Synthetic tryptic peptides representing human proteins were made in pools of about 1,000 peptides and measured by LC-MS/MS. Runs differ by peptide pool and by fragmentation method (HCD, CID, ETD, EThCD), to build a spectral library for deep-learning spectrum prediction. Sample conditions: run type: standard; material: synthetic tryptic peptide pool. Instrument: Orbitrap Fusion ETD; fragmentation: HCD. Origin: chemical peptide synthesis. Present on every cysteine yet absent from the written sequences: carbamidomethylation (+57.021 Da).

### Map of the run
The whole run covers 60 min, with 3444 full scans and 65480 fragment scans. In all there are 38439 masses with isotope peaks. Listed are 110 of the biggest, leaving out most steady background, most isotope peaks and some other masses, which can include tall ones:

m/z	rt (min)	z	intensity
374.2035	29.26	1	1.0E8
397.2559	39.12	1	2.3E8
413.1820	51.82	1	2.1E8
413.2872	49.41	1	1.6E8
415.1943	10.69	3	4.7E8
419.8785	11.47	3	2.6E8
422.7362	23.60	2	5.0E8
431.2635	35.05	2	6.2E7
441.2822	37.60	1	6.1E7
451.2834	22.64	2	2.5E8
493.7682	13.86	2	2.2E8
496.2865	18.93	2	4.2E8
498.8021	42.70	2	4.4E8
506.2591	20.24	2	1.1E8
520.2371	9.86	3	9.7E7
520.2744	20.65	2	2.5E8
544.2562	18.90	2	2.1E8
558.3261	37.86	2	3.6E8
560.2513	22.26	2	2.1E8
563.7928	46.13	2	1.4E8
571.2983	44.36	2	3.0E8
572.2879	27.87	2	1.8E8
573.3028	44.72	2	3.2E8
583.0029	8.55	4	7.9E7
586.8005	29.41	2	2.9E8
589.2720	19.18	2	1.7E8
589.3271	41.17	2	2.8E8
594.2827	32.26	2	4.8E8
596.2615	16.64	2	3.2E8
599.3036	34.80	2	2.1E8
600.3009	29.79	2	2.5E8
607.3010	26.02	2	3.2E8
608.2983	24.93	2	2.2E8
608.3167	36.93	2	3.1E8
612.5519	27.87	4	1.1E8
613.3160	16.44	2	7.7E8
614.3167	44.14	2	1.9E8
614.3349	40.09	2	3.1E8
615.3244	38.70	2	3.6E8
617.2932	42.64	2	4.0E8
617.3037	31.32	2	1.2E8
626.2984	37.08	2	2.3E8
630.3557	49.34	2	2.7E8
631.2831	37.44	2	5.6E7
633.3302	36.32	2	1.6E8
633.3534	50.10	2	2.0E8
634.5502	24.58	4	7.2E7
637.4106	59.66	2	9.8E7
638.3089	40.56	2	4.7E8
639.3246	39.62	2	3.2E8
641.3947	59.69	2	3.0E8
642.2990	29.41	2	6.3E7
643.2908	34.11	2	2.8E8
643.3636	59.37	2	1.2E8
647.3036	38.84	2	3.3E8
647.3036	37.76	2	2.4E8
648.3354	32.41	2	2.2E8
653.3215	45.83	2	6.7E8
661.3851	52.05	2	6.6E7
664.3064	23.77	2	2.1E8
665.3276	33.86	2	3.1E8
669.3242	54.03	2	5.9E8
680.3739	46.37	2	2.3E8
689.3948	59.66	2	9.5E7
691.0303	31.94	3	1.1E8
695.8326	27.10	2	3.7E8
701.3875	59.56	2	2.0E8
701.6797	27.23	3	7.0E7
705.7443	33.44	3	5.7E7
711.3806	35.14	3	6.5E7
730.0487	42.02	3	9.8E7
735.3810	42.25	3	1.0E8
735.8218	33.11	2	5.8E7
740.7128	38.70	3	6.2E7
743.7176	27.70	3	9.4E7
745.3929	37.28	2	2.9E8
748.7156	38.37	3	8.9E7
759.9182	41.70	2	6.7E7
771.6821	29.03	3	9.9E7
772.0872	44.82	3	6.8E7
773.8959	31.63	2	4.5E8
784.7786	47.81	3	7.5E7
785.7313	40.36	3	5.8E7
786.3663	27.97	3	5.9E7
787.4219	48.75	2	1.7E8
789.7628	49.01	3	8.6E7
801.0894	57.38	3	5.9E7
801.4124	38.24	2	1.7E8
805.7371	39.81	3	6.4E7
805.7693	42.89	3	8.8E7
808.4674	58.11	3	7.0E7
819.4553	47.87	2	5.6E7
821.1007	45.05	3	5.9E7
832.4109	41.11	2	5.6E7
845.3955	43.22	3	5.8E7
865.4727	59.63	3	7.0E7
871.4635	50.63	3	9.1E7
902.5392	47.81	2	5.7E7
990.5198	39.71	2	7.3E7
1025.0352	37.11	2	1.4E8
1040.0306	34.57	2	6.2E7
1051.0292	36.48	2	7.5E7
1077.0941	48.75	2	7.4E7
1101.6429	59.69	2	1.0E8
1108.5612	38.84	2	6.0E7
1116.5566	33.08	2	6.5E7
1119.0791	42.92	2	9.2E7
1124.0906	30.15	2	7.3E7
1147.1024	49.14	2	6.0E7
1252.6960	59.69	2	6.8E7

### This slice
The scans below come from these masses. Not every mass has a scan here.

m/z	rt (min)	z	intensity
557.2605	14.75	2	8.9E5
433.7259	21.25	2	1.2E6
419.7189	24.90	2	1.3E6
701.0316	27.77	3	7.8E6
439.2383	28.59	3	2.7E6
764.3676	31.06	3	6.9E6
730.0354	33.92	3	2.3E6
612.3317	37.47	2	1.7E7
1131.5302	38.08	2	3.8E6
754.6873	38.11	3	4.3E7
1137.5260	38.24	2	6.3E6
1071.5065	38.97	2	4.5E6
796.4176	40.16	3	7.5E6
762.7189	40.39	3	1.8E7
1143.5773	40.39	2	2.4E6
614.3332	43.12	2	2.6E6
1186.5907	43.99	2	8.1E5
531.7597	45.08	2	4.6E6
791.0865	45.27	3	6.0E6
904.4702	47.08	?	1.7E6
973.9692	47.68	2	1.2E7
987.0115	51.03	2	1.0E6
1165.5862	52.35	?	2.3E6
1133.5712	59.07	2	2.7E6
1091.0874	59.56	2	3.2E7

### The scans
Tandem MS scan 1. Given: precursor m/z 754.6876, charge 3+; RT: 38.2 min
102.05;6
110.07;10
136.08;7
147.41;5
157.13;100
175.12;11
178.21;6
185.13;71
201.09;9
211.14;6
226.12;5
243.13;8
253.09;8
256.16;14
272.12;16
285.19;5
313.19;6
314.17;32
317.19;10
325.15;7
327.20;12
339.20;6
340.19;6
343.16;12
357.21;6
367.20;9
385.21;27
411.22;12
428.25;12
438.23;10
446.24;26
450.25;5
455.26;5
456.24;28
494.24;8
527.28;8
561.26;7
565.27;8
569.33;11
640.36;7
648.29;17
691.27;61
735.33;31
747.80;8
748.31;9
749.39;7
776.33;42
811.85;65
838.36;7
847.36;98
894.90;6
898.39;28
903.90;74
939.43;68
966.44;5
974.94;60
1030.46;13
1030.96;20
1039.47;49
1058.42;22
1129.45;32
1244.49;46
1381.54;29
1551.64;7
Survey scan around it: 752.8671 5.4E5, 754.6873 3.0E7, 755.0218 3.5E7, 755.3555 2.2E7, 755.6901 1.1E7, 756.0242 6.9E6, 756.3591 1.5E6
Rank 1: ALEAALAAGLHDACYSSDEAAR [high, 99%]
Assignments:
ion	m/z
y1	175.12
y3	317.19
y4	446.24
y5	561.26
y6	648.29
y7	735.33
y8	898.39
y9	1058.42
y10	1129.45
y11	1244.49
y12	1381.54
y12++	691.27
y14	1551.64
y14++	776.33
y15++	811.85
y16++	847.36
y17++	903.90
y18++	939.43
y19++	974.94
y20++	1039.47
b2	185.13
b3	314.17
b4	385.21
b5	456.24
b6	569.33
b7	640.36
y16-H2O++	838.36
y17-H2O++	894.90
y20-H2O++	1030.46
b4-H2O	367.20
b5-H2O	438.23
a2	157.13
a4	357.21
a5	428.25
int(EA)	201.09
int(LE)	243.13
int(HD)	253.09
int(AAL)	256.16
int(EAA)	272.12
int(LAAG)	313.19
int(AALA)	327.20
imm E	102.05
imm H	110.07
imm Y	136.08
y20-H2O++ 13C	1030.96

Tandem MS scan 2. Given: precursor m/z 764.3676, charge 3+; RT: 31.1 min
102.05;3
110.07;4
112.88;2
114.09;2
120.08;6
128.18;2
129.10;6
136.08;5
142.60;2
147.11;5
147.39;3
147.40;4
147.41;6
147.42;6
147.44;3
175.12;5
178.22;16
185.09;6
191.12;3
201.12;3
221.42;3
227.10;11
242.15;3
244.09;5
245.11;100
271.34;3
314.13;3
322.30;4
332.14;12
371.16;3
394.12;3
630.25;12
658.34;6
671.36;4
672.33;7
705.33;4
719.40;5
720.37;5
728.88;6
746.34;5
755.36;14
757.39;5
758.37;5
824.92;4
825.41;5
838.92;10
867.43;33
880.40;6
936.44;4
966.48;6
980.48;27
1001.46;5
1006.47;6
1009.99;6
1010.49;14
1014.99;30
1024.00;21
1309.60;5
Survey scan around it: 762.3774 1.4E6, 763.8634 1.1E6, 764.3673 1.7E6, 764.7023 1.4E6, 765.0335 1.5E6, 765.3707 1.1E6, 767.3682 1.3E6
Rank 1: DYDVHHLHRGLLGYGPESPE [high, 99%]
Assignments:
ion	m/z
y2	245.11
y3	332.14
b3	394.12
b5	630.25
b7	880.40
b11++	672.33
b12++	728.88
b13++	757.39
b14++	838.92
b15++	867.43
b17++	980.48
b18++	1024.00
y2-H2O	227.10
y3-H2O	314.13
b12-NH3++	720.37
b18-H2O++	1014.99
precursor-H2O+++	758.37
int(SP)	185.09
int(GPES)	371.16
imm E	102.05
imm H	110.07
imm Y	136.08

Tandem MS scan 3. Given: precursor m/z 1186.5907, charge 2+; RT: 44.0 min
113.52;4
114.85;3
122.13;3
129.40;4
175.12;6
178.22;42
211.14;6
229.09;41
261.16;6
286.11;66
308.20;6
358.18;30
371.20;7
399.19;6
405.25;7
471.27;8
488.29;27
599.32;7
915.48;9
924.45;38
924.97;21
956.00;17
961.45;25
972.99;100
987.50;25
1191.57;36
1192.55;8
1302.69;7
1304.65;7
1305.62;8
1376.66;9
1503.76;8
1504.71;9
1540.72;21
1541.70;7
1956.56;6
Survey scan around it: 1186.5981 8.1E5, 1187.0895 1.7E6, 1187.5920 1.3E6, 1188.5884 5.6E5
Rank 1: NNGLPLM[+15.9949]IQALTESQNEELNK [fairly high, 90%]
Assignments:
ion	m/z
y2	261.16
y8	961.45
y10	1191.57
y11	1304.65
y13	1503.76
y17++	987.50
b2	229.09
b3	286.11
b4	399.19
a4	371.20
int(PLM[+15.9949])	358.18
int(LPLM[+15.9949])	471.27
int(PLM[+15.9949]IQ)	599.32

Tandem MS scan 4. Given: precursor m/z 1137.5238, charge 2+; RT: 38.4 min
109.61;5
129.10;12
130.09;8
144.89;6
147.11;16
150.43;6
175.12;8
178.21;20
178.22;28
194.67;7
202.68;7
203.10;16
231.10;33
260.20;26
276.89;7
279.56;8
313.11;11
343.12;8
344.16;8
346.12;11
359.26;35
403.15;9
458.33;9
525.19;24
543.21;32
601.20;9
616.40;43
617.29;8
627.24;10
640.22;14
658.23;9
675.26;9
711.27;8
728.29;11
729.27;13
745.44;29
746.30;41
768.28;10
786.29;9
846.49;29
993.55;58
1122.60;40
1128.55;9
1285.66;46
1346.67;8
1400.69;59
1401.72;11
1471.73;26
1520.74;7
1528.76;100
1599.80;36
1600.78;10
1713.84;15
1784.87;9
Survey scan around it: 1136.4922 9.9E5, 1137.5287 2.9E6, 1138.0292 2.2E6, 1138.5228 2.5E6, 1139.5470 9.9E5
Rank 1: TEDGSANAGADYEFTEGTVVLK [high, 99%]
Assignments:
ion	m/z
y1	147.11
y2	260.20
y3	359.26
y4	458.33
y6	616.40
y7	745.44
y8	846.49
y9	993.55
y10	1122.60
y11	1285.66
y12	1400.69
y13	1471.73
y14	1528.76
y15	1599.80
y16	1713.84
y17	1784.87
b2	231.10
b3	346.12
b4	403.15
b7	675.26
b8	746.30
y1-H2O	129.10
y1-NH3	130.09
b6-H2O	543.21
b7-NH3	658.23
b8-H2O	728.29
b8-NH3	729.27
b9-NH3	786.29
a2	203.10
int(SANA)	344.16
y12 13C	1401.72
y15 13C	1600.78

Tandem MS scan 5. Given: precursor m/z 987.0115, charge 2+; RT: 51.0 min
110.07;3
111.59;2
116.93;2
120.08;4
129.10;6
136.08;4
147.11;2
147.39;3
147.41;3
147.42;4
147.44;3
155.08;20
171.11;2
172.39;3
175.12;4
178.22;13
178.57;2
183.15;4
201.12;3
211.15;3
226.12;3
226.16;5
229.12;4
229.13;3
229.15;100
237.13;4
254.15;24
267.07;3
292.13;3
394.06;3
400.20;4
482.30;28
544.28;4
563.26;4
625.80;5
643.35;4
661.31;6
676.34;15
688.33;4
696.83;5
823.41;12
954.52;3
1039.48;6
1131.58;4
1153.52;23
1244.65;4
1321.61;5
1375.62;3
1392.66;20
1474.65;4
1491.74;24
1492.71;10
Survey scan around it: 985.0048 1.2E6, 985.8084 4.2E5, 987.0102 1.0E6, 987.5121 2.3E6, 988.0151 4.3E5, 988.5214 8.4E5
Rank 1: VHYYIFTDNPAAVPGVPL [high, 99%]
Assignments:
ion	m/z
y2	229.15
y5	482.30
b2	237.13
b3	400.20
b4	563.26
b5	676.34
b6	823.41
b8	1039.48
b9	1153.52
b10++	625.80
b11	1321.61
b11++	661.31
b12	1392.66
b12++	696.83
b13	1491.74
y2-H2O	211.15
b12-NH3	1375.62
b12-NH3++	688.33
int(PG)	155.08
int(AV)	171.11
int(VPG)	254.15
imm H	110.07
imm F	120.08
imm Y	136.08

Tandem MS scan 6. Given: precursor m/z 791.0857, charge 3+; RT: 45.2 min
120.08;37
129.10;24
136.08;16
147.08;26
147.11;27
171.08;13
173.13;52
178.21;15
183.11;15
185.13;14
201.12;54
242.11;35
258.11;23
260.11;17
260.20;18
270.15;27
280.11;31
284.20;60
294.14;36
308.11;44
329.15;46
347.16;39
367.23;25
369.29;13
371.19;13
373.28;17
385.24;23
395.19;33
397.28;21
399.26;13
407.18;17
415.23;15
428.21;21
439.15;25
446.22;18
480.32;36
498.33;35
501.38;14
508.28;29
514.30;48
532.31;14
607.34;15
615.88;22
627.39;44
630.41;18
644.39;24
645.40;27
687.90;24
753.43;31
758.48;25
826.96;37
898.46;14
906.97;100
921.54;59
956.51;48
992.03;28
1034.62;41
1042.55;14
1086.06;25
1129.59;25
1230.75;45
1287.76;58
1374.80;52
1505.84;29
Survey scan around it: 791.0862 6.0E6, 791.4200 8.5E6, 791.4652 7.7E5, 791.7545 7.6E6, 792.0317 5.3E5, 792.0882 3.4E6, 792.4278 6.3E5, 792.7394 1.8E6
Rank 1: ISSTAVCFMSGPVLYQEKLLK [high, 99%]
Assignments:
ion	m/z
y1	147.11
y2	260.20
y3	373.28
y4	501.38
y5	630.41
y6	758.48
y7	921.54
y8	1034.62
y10	1230.75
y10++	615.88
y11	1287.76
y11++	644.39
y12	1374.80
y12++	687.90
y13	1505.84
y13++	753.43
y14++	826.96
y15++	906.97
y16++	956.51
y17++	992.03
y18++	1042.55
y19++	1086.06
y20++	1129.59
b2	201.12
y1-H2O	129.10
y15-NH3++	898.46
b2-H2O	183.11
b3-H2O	270.15
b4-H2O	371.19
a2	173.13
int(SGP)	242.11
int(QE)	258.11
int(VC)	260.11
int(CF-CO)	280.11
int(CF)	308.11
int(SSTA)	347.16
int(GPVL)	367.23
int(VCF)	407.18
int(CFM)	439.15
imm F	120.08
imm Y	136.08

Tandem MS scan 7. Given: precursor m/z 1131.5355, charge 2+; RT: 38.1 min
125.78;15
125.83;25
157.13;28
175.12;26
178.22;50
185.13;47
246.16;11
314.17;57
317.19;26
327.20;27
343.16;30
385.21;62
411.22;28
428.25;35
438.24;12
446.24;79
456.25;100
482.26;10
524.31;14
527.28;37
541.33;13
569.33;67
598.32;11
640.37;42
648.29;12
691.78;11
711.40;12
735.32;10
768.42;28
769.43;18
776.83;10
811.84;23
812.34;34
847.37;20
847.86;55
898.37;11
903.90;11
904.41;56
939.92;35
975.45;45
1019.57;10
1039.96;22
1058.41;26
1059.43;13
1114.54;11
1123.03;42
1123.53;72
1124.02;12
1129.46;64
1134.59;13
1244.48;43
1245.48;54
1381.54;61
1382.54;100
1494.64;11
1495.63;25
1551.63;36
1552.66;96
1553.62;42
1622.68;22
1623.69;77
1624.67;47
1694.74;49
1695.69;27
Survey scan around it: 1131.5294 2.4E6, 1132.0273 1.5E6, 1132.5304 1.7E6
Same neutral mass as scan 1, in a different charge state and at about the same time. Recurring here: scan 1's y9, y10, y11, y12, y14, y15++, y16++ and y17++.
Rank 1: ALEAALAAGLHDACYSSDEAAR [fairly high, 90%]
Assignments:
ion	m/z
y1	175.12
y2	246.16
y3	317.19
y4	446.24
y6	648.29
y7	735.32
y8	898.37
y9	1058.41
y10	1129.46
y11	1244.48
y12	1381.54
y13	1494.64
y14	1551.63
y15	1622.68
y15++	811.84
y16++	847.37
y17++	903.90
b2	185.13
b3	314.17
b4	385.21
b5	456.25
b6	569.33
b7	640.37
b8	711.40
b9	768.42
b5-H2O	438.24
a2	157.13
a5	428.25
a6	541.33
precursor-NH3++	1123.03
int(AALA)	327.20
b9 13C	769.43
y15++ 13C	812.34
precursor-NH3++ 13C	1123.53
precursor-NH3++ 13C2	1124.02
y11 13C	1245.48
y12 13C	1382.54

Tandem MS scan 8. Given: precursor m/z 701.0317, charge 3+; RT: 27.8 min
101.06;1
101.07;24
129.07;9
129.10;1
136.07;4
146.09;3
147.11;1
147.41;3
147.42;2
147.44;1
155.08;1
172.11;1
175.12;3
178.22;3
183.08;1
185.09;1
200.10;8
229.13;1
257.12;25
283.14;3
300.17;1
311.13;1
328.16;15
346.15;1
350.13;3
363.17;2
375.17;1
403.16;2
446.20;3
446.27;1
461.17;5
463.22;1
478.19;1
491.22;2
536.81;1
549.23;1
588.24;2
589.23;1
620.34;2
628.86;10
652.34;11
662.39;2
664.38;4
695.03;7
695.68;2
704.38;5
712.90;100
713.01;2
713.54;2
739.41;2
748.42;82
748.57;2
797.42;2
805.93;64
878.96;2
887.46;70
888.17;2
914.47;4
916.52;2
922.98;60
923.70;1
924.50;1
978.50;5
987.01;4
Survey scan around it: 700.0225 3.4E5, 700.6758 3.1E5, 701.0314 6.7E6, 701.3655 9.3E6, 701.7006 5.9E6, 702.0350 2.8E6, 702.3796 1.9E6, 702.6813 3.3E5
Rank 1: QQAYDAPAPSRGSVQVALSR [high, 99%]
Assignments:
ion	m/z
y1	175.12
y4	446.27
y9	916.52
y10++	536.81
y12++	628.86
y13++	664.38
y14++	712.90
y15++	748.42
y16++	805.93
y17++	887.46
y18++	922.98
y19++	987.01
b2	257.12
b3	328.16
b4	491.22
y12-NH3++	620.34
y14-NH3++	704.38
y15-H2O++	739.41
y16-NH3++	797.42
y18-NH3++	914.47
y19-NH3++	978.50
b3-NH3	311.13
b5-H2O	588.24
b5-NH3	589.23
a1	101.07
a2	229.13
a3	300.17
a4	463.22
precursor-H2O+++	695.03
int(QA-CO)	172.11
int(PS)	185.09
int(QA)	200.10
int(AYD)	350.13
int(QAY)	363.17
int(QAYD)	478.19
imm Y	136.07

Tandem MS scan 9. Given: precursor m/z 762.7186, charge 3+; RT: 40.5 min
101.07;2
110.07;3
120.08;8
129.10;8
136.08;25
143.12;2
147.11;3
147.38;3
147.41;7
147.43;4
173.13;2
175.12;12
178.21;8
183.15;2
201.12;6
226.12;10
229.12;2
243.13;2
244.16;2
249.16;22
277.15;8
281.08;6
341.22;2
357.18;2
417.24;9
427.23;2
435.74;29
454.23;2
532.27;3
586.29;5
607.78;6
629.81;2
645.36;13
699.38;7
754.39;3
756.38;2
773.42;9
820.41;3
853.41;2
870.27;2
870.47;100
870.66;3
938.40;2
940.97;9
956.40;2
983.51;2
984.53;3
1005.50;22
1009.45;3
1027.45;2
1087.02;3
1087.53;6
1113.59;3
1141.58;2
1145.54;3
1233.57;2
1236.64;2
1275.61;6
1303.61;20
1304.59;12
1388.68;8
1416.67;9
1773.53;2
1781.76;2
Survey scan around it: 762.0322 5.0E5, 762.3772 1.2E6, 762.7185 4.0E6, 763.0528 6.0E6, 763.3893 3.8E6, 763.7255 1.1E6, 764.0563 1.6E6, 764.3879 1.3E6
Rank 1: LYEYAREGYSALPQLDIER [high, 99%]
Assignments:
ion	m/z
y1	175.12
y3	417.24
y4	532.27
y5	645.36
y6	773.42
y7	870.47
y7++	435.74
y16++	940.97
y17++	1005.50
y18++	1087.02
b2	277.15
b9	1145.54
b11	1303.61
b12	1416.67
y6-NH3	756.38
y7-NH3++	427.23
b7-H2O++	454.23
b10-H2O++	607.78
a2	249.16
a11	1275.61
a12	1388.68
int(LD-CO)	201.12
int(PQ)	226.12
int(LD)	229.12
int(IE)	243.13
int(QLD)	357.18
imm Q	101.07
imm Y	136.08
y18++ 13C	1087.53
b11 13C	1304.59

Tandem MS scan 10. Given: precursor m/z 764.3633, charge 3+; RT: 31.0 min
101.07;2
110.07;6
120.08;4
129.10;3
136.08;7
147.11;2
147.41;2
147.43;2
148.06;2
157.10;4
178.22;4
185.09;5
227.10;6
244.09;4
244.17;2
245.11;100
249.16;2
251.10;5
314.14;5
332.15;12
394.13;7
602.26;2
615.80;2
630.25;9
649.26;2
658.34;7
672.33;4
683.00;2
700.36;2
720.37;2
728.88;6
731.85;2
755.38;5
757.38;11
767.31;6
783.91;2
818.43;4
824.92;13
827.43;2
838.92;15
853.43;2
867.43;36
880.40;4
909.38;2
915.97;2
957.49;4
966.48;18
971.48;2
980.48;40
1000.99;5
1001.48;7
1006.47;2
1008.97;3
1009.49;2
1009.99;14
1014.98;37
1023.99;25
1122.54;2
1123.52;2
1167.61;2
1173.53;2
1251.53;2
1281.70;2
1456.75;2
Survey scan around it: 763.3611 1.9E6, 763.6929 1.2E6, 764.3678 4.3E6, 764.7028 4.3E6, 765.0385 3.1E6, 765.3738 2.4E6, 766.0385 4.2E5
Same precursor as scan 2 and at about the same time. Shared peaks include that scan's b12++, b13++, b14++, b15++, b17++, b18++, y2 and y3.
Rank 1: DYDVHHLHRGLLGYGPESPE [high, 99%]
Assignments:
ion	m/z
y1	148.06
y2	245.11
y3	332.15
b3	394.13
b5	630.25
b6	767.31
b7	880.40
b10++	615.80
b11++	672.33
b12	1456.75
b12++	728.88
b13++	757.38
b14++	838.92
b15++	867.43
b16++	915.97
b17++	980.48
b18++	1023.99
y2-H2O	227.10
y3-H2O	314.14
b17-H2O++	971.48
b18-H2O++	1014.98
a2	251.10
a5	602.26
int(SP-CO)	157.10
int(SP)	185.09
imm H	110.07
imm Y	136.08

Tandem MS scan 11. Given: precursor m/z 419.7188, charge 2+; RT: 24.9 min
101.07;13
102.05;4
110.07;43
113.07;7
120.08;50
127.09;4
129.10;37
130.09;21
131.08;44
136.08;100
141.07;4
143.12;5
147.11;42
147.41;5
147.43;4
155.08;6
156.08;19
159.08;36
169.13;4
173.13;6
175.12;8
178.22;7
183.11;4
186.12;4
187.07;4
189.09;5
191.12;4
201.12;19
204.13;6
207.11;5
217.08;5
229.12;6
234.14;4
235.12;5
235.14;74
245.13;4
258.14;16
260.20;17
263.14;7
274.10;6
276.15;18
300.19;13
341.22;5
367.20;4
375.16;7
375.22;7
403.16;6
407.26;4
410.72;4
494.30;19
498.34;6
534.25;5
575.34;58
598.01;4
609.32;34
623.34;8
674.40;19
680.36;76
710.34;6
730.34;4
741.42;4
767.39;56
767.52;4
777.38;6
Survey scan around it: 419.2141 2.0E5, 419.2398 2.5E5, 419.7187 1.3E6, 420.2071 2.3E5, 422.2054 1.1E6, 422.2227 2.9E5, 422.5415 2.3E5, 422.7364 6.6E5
Rank 1: ASADSFIK [high, 99%]
Assignments:
ion	m/z
y1	147.11
y2	260.20
y3	407.26
y4	494.30
y5	609.32
y6	680.36
y7	767.39
b2	159.08
y1-H2O	129.10
y1-NH3	130.09
b2-H2O	141.07
a2	131.08
int(SAD)	274.10
imm F	120.08

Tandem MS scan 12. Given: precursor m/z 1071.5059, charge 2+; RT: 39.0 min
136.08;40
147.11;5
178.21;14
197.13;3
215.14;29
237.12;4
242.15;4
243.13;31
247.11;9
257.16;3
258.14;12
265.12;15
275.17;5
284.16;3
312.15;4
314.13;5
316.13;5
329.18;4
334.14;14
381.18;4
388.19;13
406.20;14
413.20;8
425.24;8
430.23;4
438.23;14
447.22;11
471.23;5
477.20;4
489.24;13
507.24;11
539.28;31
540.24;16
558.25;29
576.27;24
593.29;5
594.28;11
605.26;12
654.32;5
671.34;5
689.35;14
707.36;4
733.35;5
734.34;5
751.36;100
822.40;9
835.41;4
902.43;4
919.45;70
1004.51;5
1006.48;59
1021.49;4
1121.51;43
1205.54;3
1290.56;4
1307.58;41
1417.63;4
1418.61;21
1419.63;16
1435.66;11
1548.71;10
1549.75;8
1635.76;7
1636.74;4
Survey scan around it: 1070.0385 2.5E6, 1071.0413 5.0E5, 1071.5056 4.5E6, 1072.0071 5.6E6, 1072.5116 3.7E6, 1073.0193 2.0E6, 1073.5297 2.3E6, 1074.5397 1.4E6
Rank 1: EIYTSLQWDSPAPDTYQK [high, 99%]
Assignments:
ion	m/z
y1	147.11
y2	275.17
y3	438.23
y4	539.28
y6	751.36
y7	822.40
y8	919.45
y9	1006.48
y10	1121.51
y11	1307.58
y12	1435.66
y14	1635.76
b2	243.13
b3	406.20
b4	507.24
b5	594.28
b6	707.36
b8	1021.49
y2-H2O	257.16
y2-NH3	258.14
y6-H2O	733.35
y6-NH3	734.34
y11-NH3	1290.56
y12-H2O	1417.63
y12-NH3	1418.61
b3-H2O	388.19
b4-H2O	489.24
b5-H2O	576.27
b6-H2O	689.35
b10-H2O	1205.54
a2	215.14
int(YT-CO)	237.12
int(LQ)	242.15
int(YT-H2O)	247.11
int(YT)	265.12
int(PDT)	314.13
int(SLQ)	329.18
int(PAPD)	381.18
int(TSLQ)	430.23
int(PDTY)	477.20
int(PDTYQ)	605.26
imm Y	136.08
y12-NH3 13C	1419.63
y14 13C	1636.74

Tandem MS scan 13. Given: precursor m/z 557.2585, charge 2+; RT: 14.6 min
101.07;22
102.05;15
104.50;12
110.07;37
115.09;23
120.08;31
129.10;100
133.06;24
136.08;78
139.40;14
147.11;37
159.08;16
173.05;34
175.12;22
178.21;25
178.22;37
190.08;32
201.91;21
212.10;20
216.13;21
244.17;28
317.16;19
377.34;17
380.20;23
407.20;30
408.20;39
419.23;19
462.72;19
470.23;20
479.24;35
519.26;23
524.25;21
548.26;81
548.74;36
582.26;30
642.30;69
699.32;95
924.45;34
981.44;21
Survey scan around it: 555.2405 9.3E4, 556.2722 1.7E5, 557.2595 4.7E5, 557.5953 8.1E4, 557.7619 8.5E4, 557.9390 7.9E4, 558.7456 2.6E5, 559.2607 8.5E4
Rank 1: GGGHVAYGPQGN [high, 99%]
Assignments:
ion	m/z
y1	133.06
y2	190.08
b5	408.20
b6	479.24
b7	642.30
b8	699.32
b10	924.45
b10++	462.72
b11	981.44
y2-NH3	173.05
a5	380.20
precursor-H2O++	548.26
precursor-NH3++	548.74
imm Q	101.07
imm H	110.07
imm Y	136.08

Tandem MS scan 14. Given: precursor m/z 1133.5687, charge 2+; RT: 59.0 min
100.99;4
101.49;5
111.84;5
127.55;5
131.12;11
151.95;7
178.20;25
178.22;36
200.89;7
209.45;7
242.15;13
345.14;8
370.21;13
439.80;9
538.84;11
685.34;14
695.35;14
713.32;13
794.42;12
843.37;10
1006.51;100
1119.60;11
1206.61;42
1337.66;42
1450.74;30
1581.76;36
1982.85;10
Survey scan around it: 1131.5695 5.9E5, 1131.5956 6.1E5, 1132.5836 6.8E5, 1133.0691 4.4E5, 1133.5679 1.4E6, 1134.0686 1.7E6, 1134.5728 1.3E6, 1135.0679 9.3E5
Rank 1: LQQDTVMLMSLPDVCQLFK [high, 99%]
Assignments:
ion	m/z
y5	695.35
y6	794.42
y8	1006.51
y9	1119.60
y10	1206.61
y11	1337.66
y12	1450.74
y13	1581.76
b2	242.15
b3	370.21
b6	685.34
int(QDT)	345.14
int(PDVCQL)	713.32

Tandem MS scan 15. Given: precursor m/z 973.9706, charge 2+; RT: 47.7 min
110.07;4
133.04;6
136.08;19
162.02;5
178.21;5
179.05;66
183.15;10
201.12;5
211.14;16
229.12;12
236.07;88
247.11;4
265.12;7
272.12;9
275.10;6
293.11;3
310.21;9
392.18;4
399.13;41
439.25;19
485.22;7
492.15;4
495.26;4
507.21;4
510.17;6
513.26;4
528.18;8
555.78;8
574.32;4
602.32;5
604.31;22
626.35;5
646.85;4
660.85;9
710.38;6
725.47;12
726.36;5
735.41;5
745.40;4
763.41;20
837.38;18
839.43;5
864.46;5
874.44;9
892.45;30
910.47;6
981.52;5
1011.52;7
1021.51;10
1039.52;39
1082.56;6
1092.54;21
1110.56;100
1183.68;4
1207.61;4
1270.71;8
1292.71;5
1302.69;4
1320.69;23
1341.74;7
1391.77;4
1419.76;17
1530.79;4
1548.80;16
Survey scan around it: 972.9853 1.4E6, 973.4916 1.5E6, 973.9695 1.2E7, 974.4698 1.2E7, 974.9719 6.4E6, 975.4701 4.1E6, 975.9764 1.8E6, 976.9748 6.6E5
Rank 1: EAAIQLHEFAPLVEYGC [high, 99%]
Assignments:
ion	m/z
y1	179.05
y2	236.07
y3	399.13
y4	528.18
y7	837.38
b3	272.12
b5	513.26
b6	626.35
b7	763.41
b8	892.45
b9	1039.52
b10	1110.56
b10++	555.78
b11	1207.61
b11++	604.31
b12	1320.69
b12++	660.85
b13	1419.76
b13++	710.38
b14	1548.80
y4-H2O	510.17
b5-H2O	495.26
b7-H2O	745.40
b8-H2O	874.44
b9-H2O	1021.51
b10-H2O	1092.54
b12-H2O	1302.69
b14-H2O	1530.79
a7	735.41
a8	864.46
a9	1011.52
a10	1082.56
a12	1292.71
a13	1391.77
int(PL-CO)	183.15
int(VE-CO)	201.12
int(PL)	211.14
int(VE)	229.12
int(EY-CO)	265.12
int(EY-H2O)	275.10
int(EY)	293.11
int(PLV)	310.21
int(VEY)	392.18
int(PLVE)	439.25
int(HEFA)	485.22
int(PLVEY)	602.32
imm H	110.07
imm C(cam)	133.04
imm Y	136.08

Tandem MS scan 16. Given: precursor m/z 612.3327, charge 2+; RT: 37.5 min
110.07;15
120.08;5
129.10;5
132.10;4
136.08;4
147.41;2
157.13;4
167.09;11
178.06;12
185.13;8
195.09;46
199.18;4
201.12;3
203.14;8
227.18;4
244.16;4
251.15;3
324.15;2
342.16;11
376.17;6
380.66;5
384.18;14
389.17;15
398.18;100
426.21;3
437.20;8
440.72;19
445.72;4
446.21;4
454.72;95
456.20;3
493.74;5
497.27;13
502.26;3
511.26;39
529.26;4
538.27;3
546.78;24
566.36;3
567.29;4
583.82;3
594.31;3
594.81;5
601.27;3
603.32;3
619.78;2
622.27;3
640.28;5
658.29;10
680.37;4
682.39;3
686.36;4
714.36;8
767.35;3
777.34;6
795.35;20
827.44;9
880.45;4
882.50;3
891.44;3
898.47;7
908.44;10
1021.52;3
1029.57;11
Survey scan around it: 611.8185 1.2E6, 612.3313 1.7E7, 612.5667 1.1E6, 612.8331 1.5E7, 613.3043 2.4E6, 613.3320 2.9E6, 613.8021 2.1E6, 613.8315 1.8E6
Rank 1: GHFNTTHLLAL [high, 99%]
Assignments:
ion	m/z
y1	132.10
y2	203.14
y5	566.36
y8	882.50
y9	1029.57
y10++	583.82
b2	195.09
b3	342.16
b4	456.20
b6	658.29
b7	795.35
b7++	398.18
b8	908.44
b8++	454.72
b9	1021.52
b9++	511.26
b10++	546.78
y2-H2O	185.13
b3-H2O	324.15
b6-H2O	640.28
b7-H2O	777.34
b7-H2O++	389.17
b8-H2O++	445.72
b8-NH3++	446.21
b9-H2O++	502.26
b10-NH3++	538.27
a2	167.09
a7	767.35
a8	880.45
precursor-H2O++	603.32
int(LL-CO)	199.18
int(LL)	227.18
int(HL)	251.15
imm H	110.07
imm F	120.08

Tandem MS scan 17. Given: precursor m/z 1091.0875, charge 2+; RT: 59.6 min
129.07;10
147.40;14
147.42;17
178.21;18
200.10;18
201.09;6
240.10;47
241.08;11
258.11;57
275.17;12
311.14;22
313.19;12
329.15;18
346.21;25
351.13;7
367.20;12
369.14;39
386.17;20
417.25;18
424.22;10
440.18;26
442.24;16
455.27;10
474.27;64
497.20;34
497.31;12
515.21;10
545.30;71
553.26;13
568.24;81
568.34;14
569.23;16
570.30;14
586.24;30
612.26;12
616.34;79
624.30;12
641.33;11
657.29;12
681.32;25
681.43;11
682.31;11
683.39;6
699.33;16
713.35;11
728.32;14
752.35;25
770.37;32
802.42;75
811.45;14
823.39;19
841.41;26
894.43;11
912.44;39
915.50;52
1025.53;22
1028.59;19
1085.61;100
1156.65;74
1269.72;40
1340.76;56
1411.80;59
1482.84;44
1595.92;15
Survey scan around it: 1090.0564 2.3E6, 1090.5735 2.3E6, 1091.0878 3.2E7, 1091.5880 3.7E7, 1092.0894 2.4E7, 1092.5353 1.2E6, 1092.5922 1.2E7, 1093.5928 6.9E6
Rank 1: EQEQALAAALAGILWAAGAAQK [high, 99%]
Assignments:
ion	m/z
y2	275.17
y3	346.21
y4	417.25
y5	474.27
y6	545.30
y7	616.34
y8	802.42
y9	915.50
y10	1028.59
y11	1085.61
y12	1156.65
y13	1269.72
y14	1340.76
y15	1411.80
y16	1482.84
y17	1595.92
b2	258.11
b4	515.21
b5	586.24
b6	699.33
b7	770.37
b8	841.41
b9	912.44
b10	1025.53
b2-H2O	240.10
b2-NH3	241.08
b3-H2O	369.14
b4-H2O	497.20
b5-H2O	568.24
b6-H2O	681.32
b7-H2O	752.35
b8-H2O	823.39
b9-H2O	894.43
int(AG)	129.07
int(QA)	200.10
int(EQA-H2O)	311.14
int(QAL)	313.19
int(EQA)	329.15
int(QEQ)	386.17
int(EQAL)	442.24
b5-H2O 13C	569.23
b6-H2O 13C	682.31

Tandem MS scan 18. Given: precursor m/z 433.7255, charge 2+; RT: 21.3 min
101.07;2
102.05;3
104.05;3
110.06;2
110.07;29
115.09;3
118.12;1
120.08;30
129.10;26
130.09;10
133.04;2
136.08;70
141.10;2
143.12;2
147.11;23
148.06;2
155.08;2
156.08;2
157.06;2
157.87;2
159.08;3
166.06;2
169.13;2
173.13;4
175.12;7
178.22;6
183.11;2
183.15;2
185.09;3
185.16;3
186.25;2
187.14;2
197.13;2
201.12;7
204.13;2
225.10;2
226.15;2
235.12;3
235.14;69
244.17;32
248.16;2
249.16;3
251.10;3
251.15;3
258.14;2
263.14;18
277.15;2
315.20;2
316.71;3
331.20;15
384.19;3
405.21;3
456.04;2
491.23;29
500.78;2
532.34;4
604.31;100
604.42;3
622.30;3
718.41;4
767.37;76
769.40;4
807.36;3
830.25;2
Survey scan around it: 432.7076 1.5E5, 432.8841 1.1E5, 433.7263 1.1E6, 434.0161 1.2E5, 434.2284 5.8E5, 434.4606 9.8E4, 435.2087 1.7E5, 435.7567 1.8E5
Rank 1: VYLCSPK [high, 99%]
Assignments:
ion	m/z
y1	147.11
y2	244.17
y3	331.20
y4	491.23
y5	604.31
y6	767.37
y6++	384.19
b2	263.14
y1-H2O	129.10
y1-NH3	130.09
y2-H2O	226.15
a2	235.14
int(SP)	185.09
int(YL-CO)	249.16
int(YL)	277.15
imm C(cam)	133.04
imm Y	136.08

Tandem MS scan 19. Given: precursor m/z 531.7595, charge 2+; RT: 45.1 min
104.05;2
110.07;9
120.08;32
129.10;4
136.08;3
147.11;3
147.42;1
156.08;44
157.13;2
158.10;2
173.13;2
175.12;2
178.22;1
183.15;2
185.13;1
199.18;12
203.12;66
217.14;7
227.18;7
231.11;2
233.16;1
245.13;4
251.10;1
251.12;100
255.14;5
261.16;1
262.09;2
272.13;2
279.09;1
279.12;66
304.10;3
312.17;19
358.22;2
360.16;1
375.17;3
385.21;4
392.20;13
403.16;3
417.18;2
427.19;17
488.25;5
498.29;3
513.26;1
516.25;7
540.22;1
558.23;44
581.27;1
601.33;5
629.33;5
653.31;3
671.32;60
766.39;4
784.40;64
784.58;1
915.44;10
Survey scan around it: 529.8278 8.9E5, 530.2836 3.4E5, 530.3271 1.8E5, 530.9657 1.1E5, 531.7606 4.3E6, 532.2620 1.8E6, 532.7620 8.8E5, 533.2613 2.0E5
Rank 1: FMILMDGVH [high, 99%]
Assignments:
ion	m/z
y1	156.08
y2	255.14
y3	312.17
y4	427.19
y5	558.23
y6	671.32
y7	784.40
y8	915.44
b2	279.12
b3	392.20
y5-H2O	540.22
y6-H2O	653.31
y7-H2O	766.39
a2	251.12
int(IL-CO)	199.18
int(MI-CO)	217.14
int(IL)	227.18
int(MI)	245.13
int(DGV)	272.13
int(MDG)	304.10
int(MIL)	358.22
int(LMD)	360.16
int(MDGV)	403.16
int(LMDG)	417.18
imm M	104.05
imm H	110.07
imm F	120.08

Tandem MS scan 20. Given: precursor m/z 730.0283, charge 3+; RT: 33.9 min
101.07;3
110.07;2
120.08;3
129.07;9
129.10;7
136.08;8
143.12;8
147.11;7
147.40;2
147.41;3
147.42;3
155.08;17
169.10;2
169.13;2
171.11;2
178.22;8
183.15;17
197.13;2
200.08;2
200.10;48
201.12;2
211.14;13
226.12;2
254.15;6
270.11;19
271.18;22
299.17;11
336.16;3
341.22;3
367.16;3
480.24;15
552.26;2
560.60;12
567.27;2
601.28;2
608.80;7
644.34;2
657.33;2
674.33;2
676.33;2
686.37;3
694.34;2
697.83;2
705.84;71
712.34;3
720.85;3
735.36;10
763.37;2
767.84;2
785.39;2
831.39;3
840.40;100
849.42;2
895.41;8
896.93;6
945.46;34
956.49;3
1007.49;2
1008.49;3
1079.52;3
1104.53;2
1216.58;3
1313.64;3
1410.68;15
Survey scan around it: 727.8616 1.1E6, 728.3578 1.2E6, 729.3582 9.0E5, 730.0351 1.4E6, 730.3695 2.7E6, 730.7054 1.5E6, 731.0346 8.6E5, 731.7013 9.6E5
Rank 1: GAAVPLPGDPPHALCPAYQEK [fairly high, 90%]
Assignments:
ion	m/z
y1	147.11
y4	567.27
y6	735.36
y7	895.41
y8	1008.49
y9	1079.52
y10	1216.58
y10++	608.80
y11	1313.64
y11++	657.33
y12	1410.68
y12++	705.84
y13++	763.37
y15++	840.40
y16++	896.93
y17++	945.46
b2	129.07
b3	200.10
b4	299.17
y1-H2O	129.10
y15-H2O++	831.39
a2	101.07
a4	271.18
int(AV-CO)	143.12
int(PG)	155.08
int(PA)	169.10
int(VP-CO)	169.13
int(AV)	171.11
int(PL-CO)	183.15
int(VP)	197.13
int(PL)	211.14
int(PGD)	270.11
int(PGDP)	367.16
int(PLPGD)	480.24
int(PGDPPH)	601.28
int(PPHALC)	676.33
imm H	110.07
imm Y	136.08

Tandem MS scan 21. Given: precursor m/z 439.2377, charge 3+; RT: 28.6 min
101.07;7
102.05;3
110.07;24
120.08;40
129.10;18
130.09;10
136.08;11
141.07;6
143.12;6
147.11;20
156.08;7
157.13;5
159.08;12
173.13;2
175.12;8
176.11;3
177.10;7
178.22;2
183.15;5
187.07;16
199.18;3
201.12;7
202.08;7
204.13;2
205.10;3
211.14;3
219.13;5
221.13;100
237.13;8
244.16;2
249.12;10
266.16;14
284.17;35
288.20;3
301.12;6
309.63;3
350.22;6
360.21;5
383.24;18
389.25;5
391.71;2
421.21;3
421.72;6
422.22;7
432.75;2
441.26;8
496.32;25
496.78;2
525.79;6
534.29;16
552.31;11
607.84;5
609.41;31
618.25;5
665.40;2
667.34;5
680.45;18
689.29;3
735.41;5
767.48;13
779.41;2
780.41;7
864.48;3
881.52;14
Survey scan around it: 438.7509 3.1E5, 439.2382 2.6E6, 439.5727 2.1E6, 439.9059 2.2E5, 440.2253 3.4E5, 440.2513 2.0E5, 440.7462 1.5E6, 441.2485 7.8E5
Rank 1: TFGENSALLVHK [high, 99%]
Assignments:
ion	m/z
y1	147.11
y2	284.17
y3	383.24
y4	496.32
y5	609.41
y6	680.45
y7	767.48
y8	881.52
y8++	441.26
y10++	534.29
y11++	607.84
b2	249.12
y1-H2O	129.10
y1-NH3	130.09
y2-H2O	266.16
y8-NH3++	432.75
y9-H2O++	496.78
y10-NH3++	525.79
b6-H2O	618.25
b7-H2O	689.29
a2	221.13
int(SA-H2O)	141.07
int(SA)	159.08
int(FG-CO)	177.10
int(GE)	187.07
int(NS)	202.08
int(FG)	205.10
int(VH)	237.13
int(GEN)	301.12
int(LVH)	350.22
imm E	102.05
imm H	110.07
imm F	120.08

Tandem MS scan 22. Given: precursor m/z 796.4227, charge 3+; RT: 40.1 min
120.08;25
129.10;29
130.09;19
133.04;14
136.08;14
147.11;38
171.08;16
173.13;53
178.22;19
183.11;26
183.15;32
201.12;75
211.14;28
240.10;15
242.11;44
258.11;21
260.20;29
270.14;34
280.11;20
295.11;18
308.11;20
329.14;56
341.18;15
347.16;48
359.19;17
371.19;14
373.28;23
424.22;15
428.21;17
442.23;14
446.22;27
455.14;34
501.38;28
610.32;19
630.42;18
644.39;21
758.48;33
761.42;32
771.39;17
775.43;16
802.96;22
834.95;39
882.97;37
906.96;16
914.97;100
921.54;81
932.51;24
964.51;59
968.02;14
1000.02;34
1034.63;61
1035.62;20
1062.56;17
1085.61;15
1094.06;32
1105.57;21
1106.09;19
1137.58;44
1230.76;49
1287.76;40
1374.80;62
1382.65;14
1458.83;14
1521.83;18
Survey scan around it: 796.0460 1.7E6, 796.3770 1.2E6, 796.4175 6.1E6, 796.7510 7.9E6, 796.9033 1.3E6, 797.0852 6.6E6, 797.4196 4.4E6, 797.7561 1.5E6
Compared with scan 6, the neutral mass is about 16.01 Da heavier. The peaks in common include scan 6's y5, y6, y7, y8, y10, y11, y11++ and y12. Moved by the same mass, divided by the ion's charge: scan 6's y13 to 1521.83, y13++ to 761.42, y14++ to 834.95, y15++ to 914.97, y16++ to 964.51.
Rank 1: ISSTAVCFM[+15.9949]SGPVLYQEKLLK [fairly high, 90%]
Assignments:
ion	m/z
y1	147.11
y2	260.20
y3	373.28
y4	501.38
y5	630.42
y6	758.48
y7	921.54
y8	1034.63
y10	1230.76
y11	1287.76
y11++	644.39
y12	1374.80
y13	1521.83
y13++	761.42
y14++	834.95
y15++	914.97
y16++	964.51
y17++	1000.02
y19++	1094.06
y20++	1137.58
b2	201.12
y1-H2O	129.10
y1-NH3	130.09
y14-CH4SO++	802.96
y15-CH4SO++	882.97
y16-CH4SO++	932.51
y17-CH4SO++	968.02
y20-CH4SO++	1105.57
b2-H2O	183.11
b3-H2O	270.14
b4-H2O	371.19
b5-H2O	442.23
a2	173.13
int(QE-H2O)	240.10
int(SGP)	242.11
int(QE)	258.11
int(CF-CO)	280.11
int(FM[+15.9949])	295.11
int(CF)	308.11
int(SGPV)	341.18
int(SSTA)	347.16
int(STAV)	359.19
int(CFM[+15.9949])	455.14
imm F	120.08
imm C(cam)	133.04
imm Y	136.08

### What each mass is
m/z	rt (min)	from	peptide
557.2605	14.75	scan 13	GGGHVAYGPQGN
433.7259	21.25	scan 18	VYLCSPK
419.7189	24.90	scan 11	ASADSFIK
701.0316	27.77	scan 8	QQAYDAPAPSRGSVQVALSR
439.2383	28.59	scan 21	TFGENSALLVHK
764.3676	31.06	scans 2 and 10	DYDVHHLHRGLLGYGPESPE
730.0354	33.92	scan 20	GAAVPLPGDPPHALCPAYQEK
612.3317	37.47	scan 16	GHFNTTHLLAL
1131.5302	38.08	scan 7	ALEAALAAGLHDACYSSDEAAR
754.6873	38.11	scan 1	ALEAALAAGLHDACYSSDEAAR
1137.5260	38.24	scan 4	TEDGSANAGADYEFTEGTVVLK
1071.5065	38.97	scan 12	EIYTSLQWDSPAPDTYQK
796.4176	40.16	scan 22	ISSTAVCFM[+15.9949]SGPVLYQEKLLK
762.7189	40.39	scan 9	LYEYAREGYSALPQLDIER
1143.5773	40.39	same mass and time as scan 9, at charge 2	LYEYAREGYSALPQLDIER
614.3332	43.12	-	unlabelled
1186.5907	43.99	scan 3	NNGLPLM[+15.9949]IQALTESQNEELNK
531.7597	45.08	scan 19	FMILMDGVH
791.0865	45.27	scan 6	ISSTAVCFMSGPVLYQEKLLK
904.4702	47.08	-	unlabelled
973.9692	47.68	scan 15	EAAIQLHEFAPLVEYGC
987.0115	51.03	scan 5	VHYYIFTDNPAAVPGVPL
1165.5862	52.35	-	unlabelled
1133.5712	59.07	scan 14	LQQDTVMLMSLPDVCQLFK
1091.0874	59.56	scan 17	EQEQALAAALAGILWAAGAAQK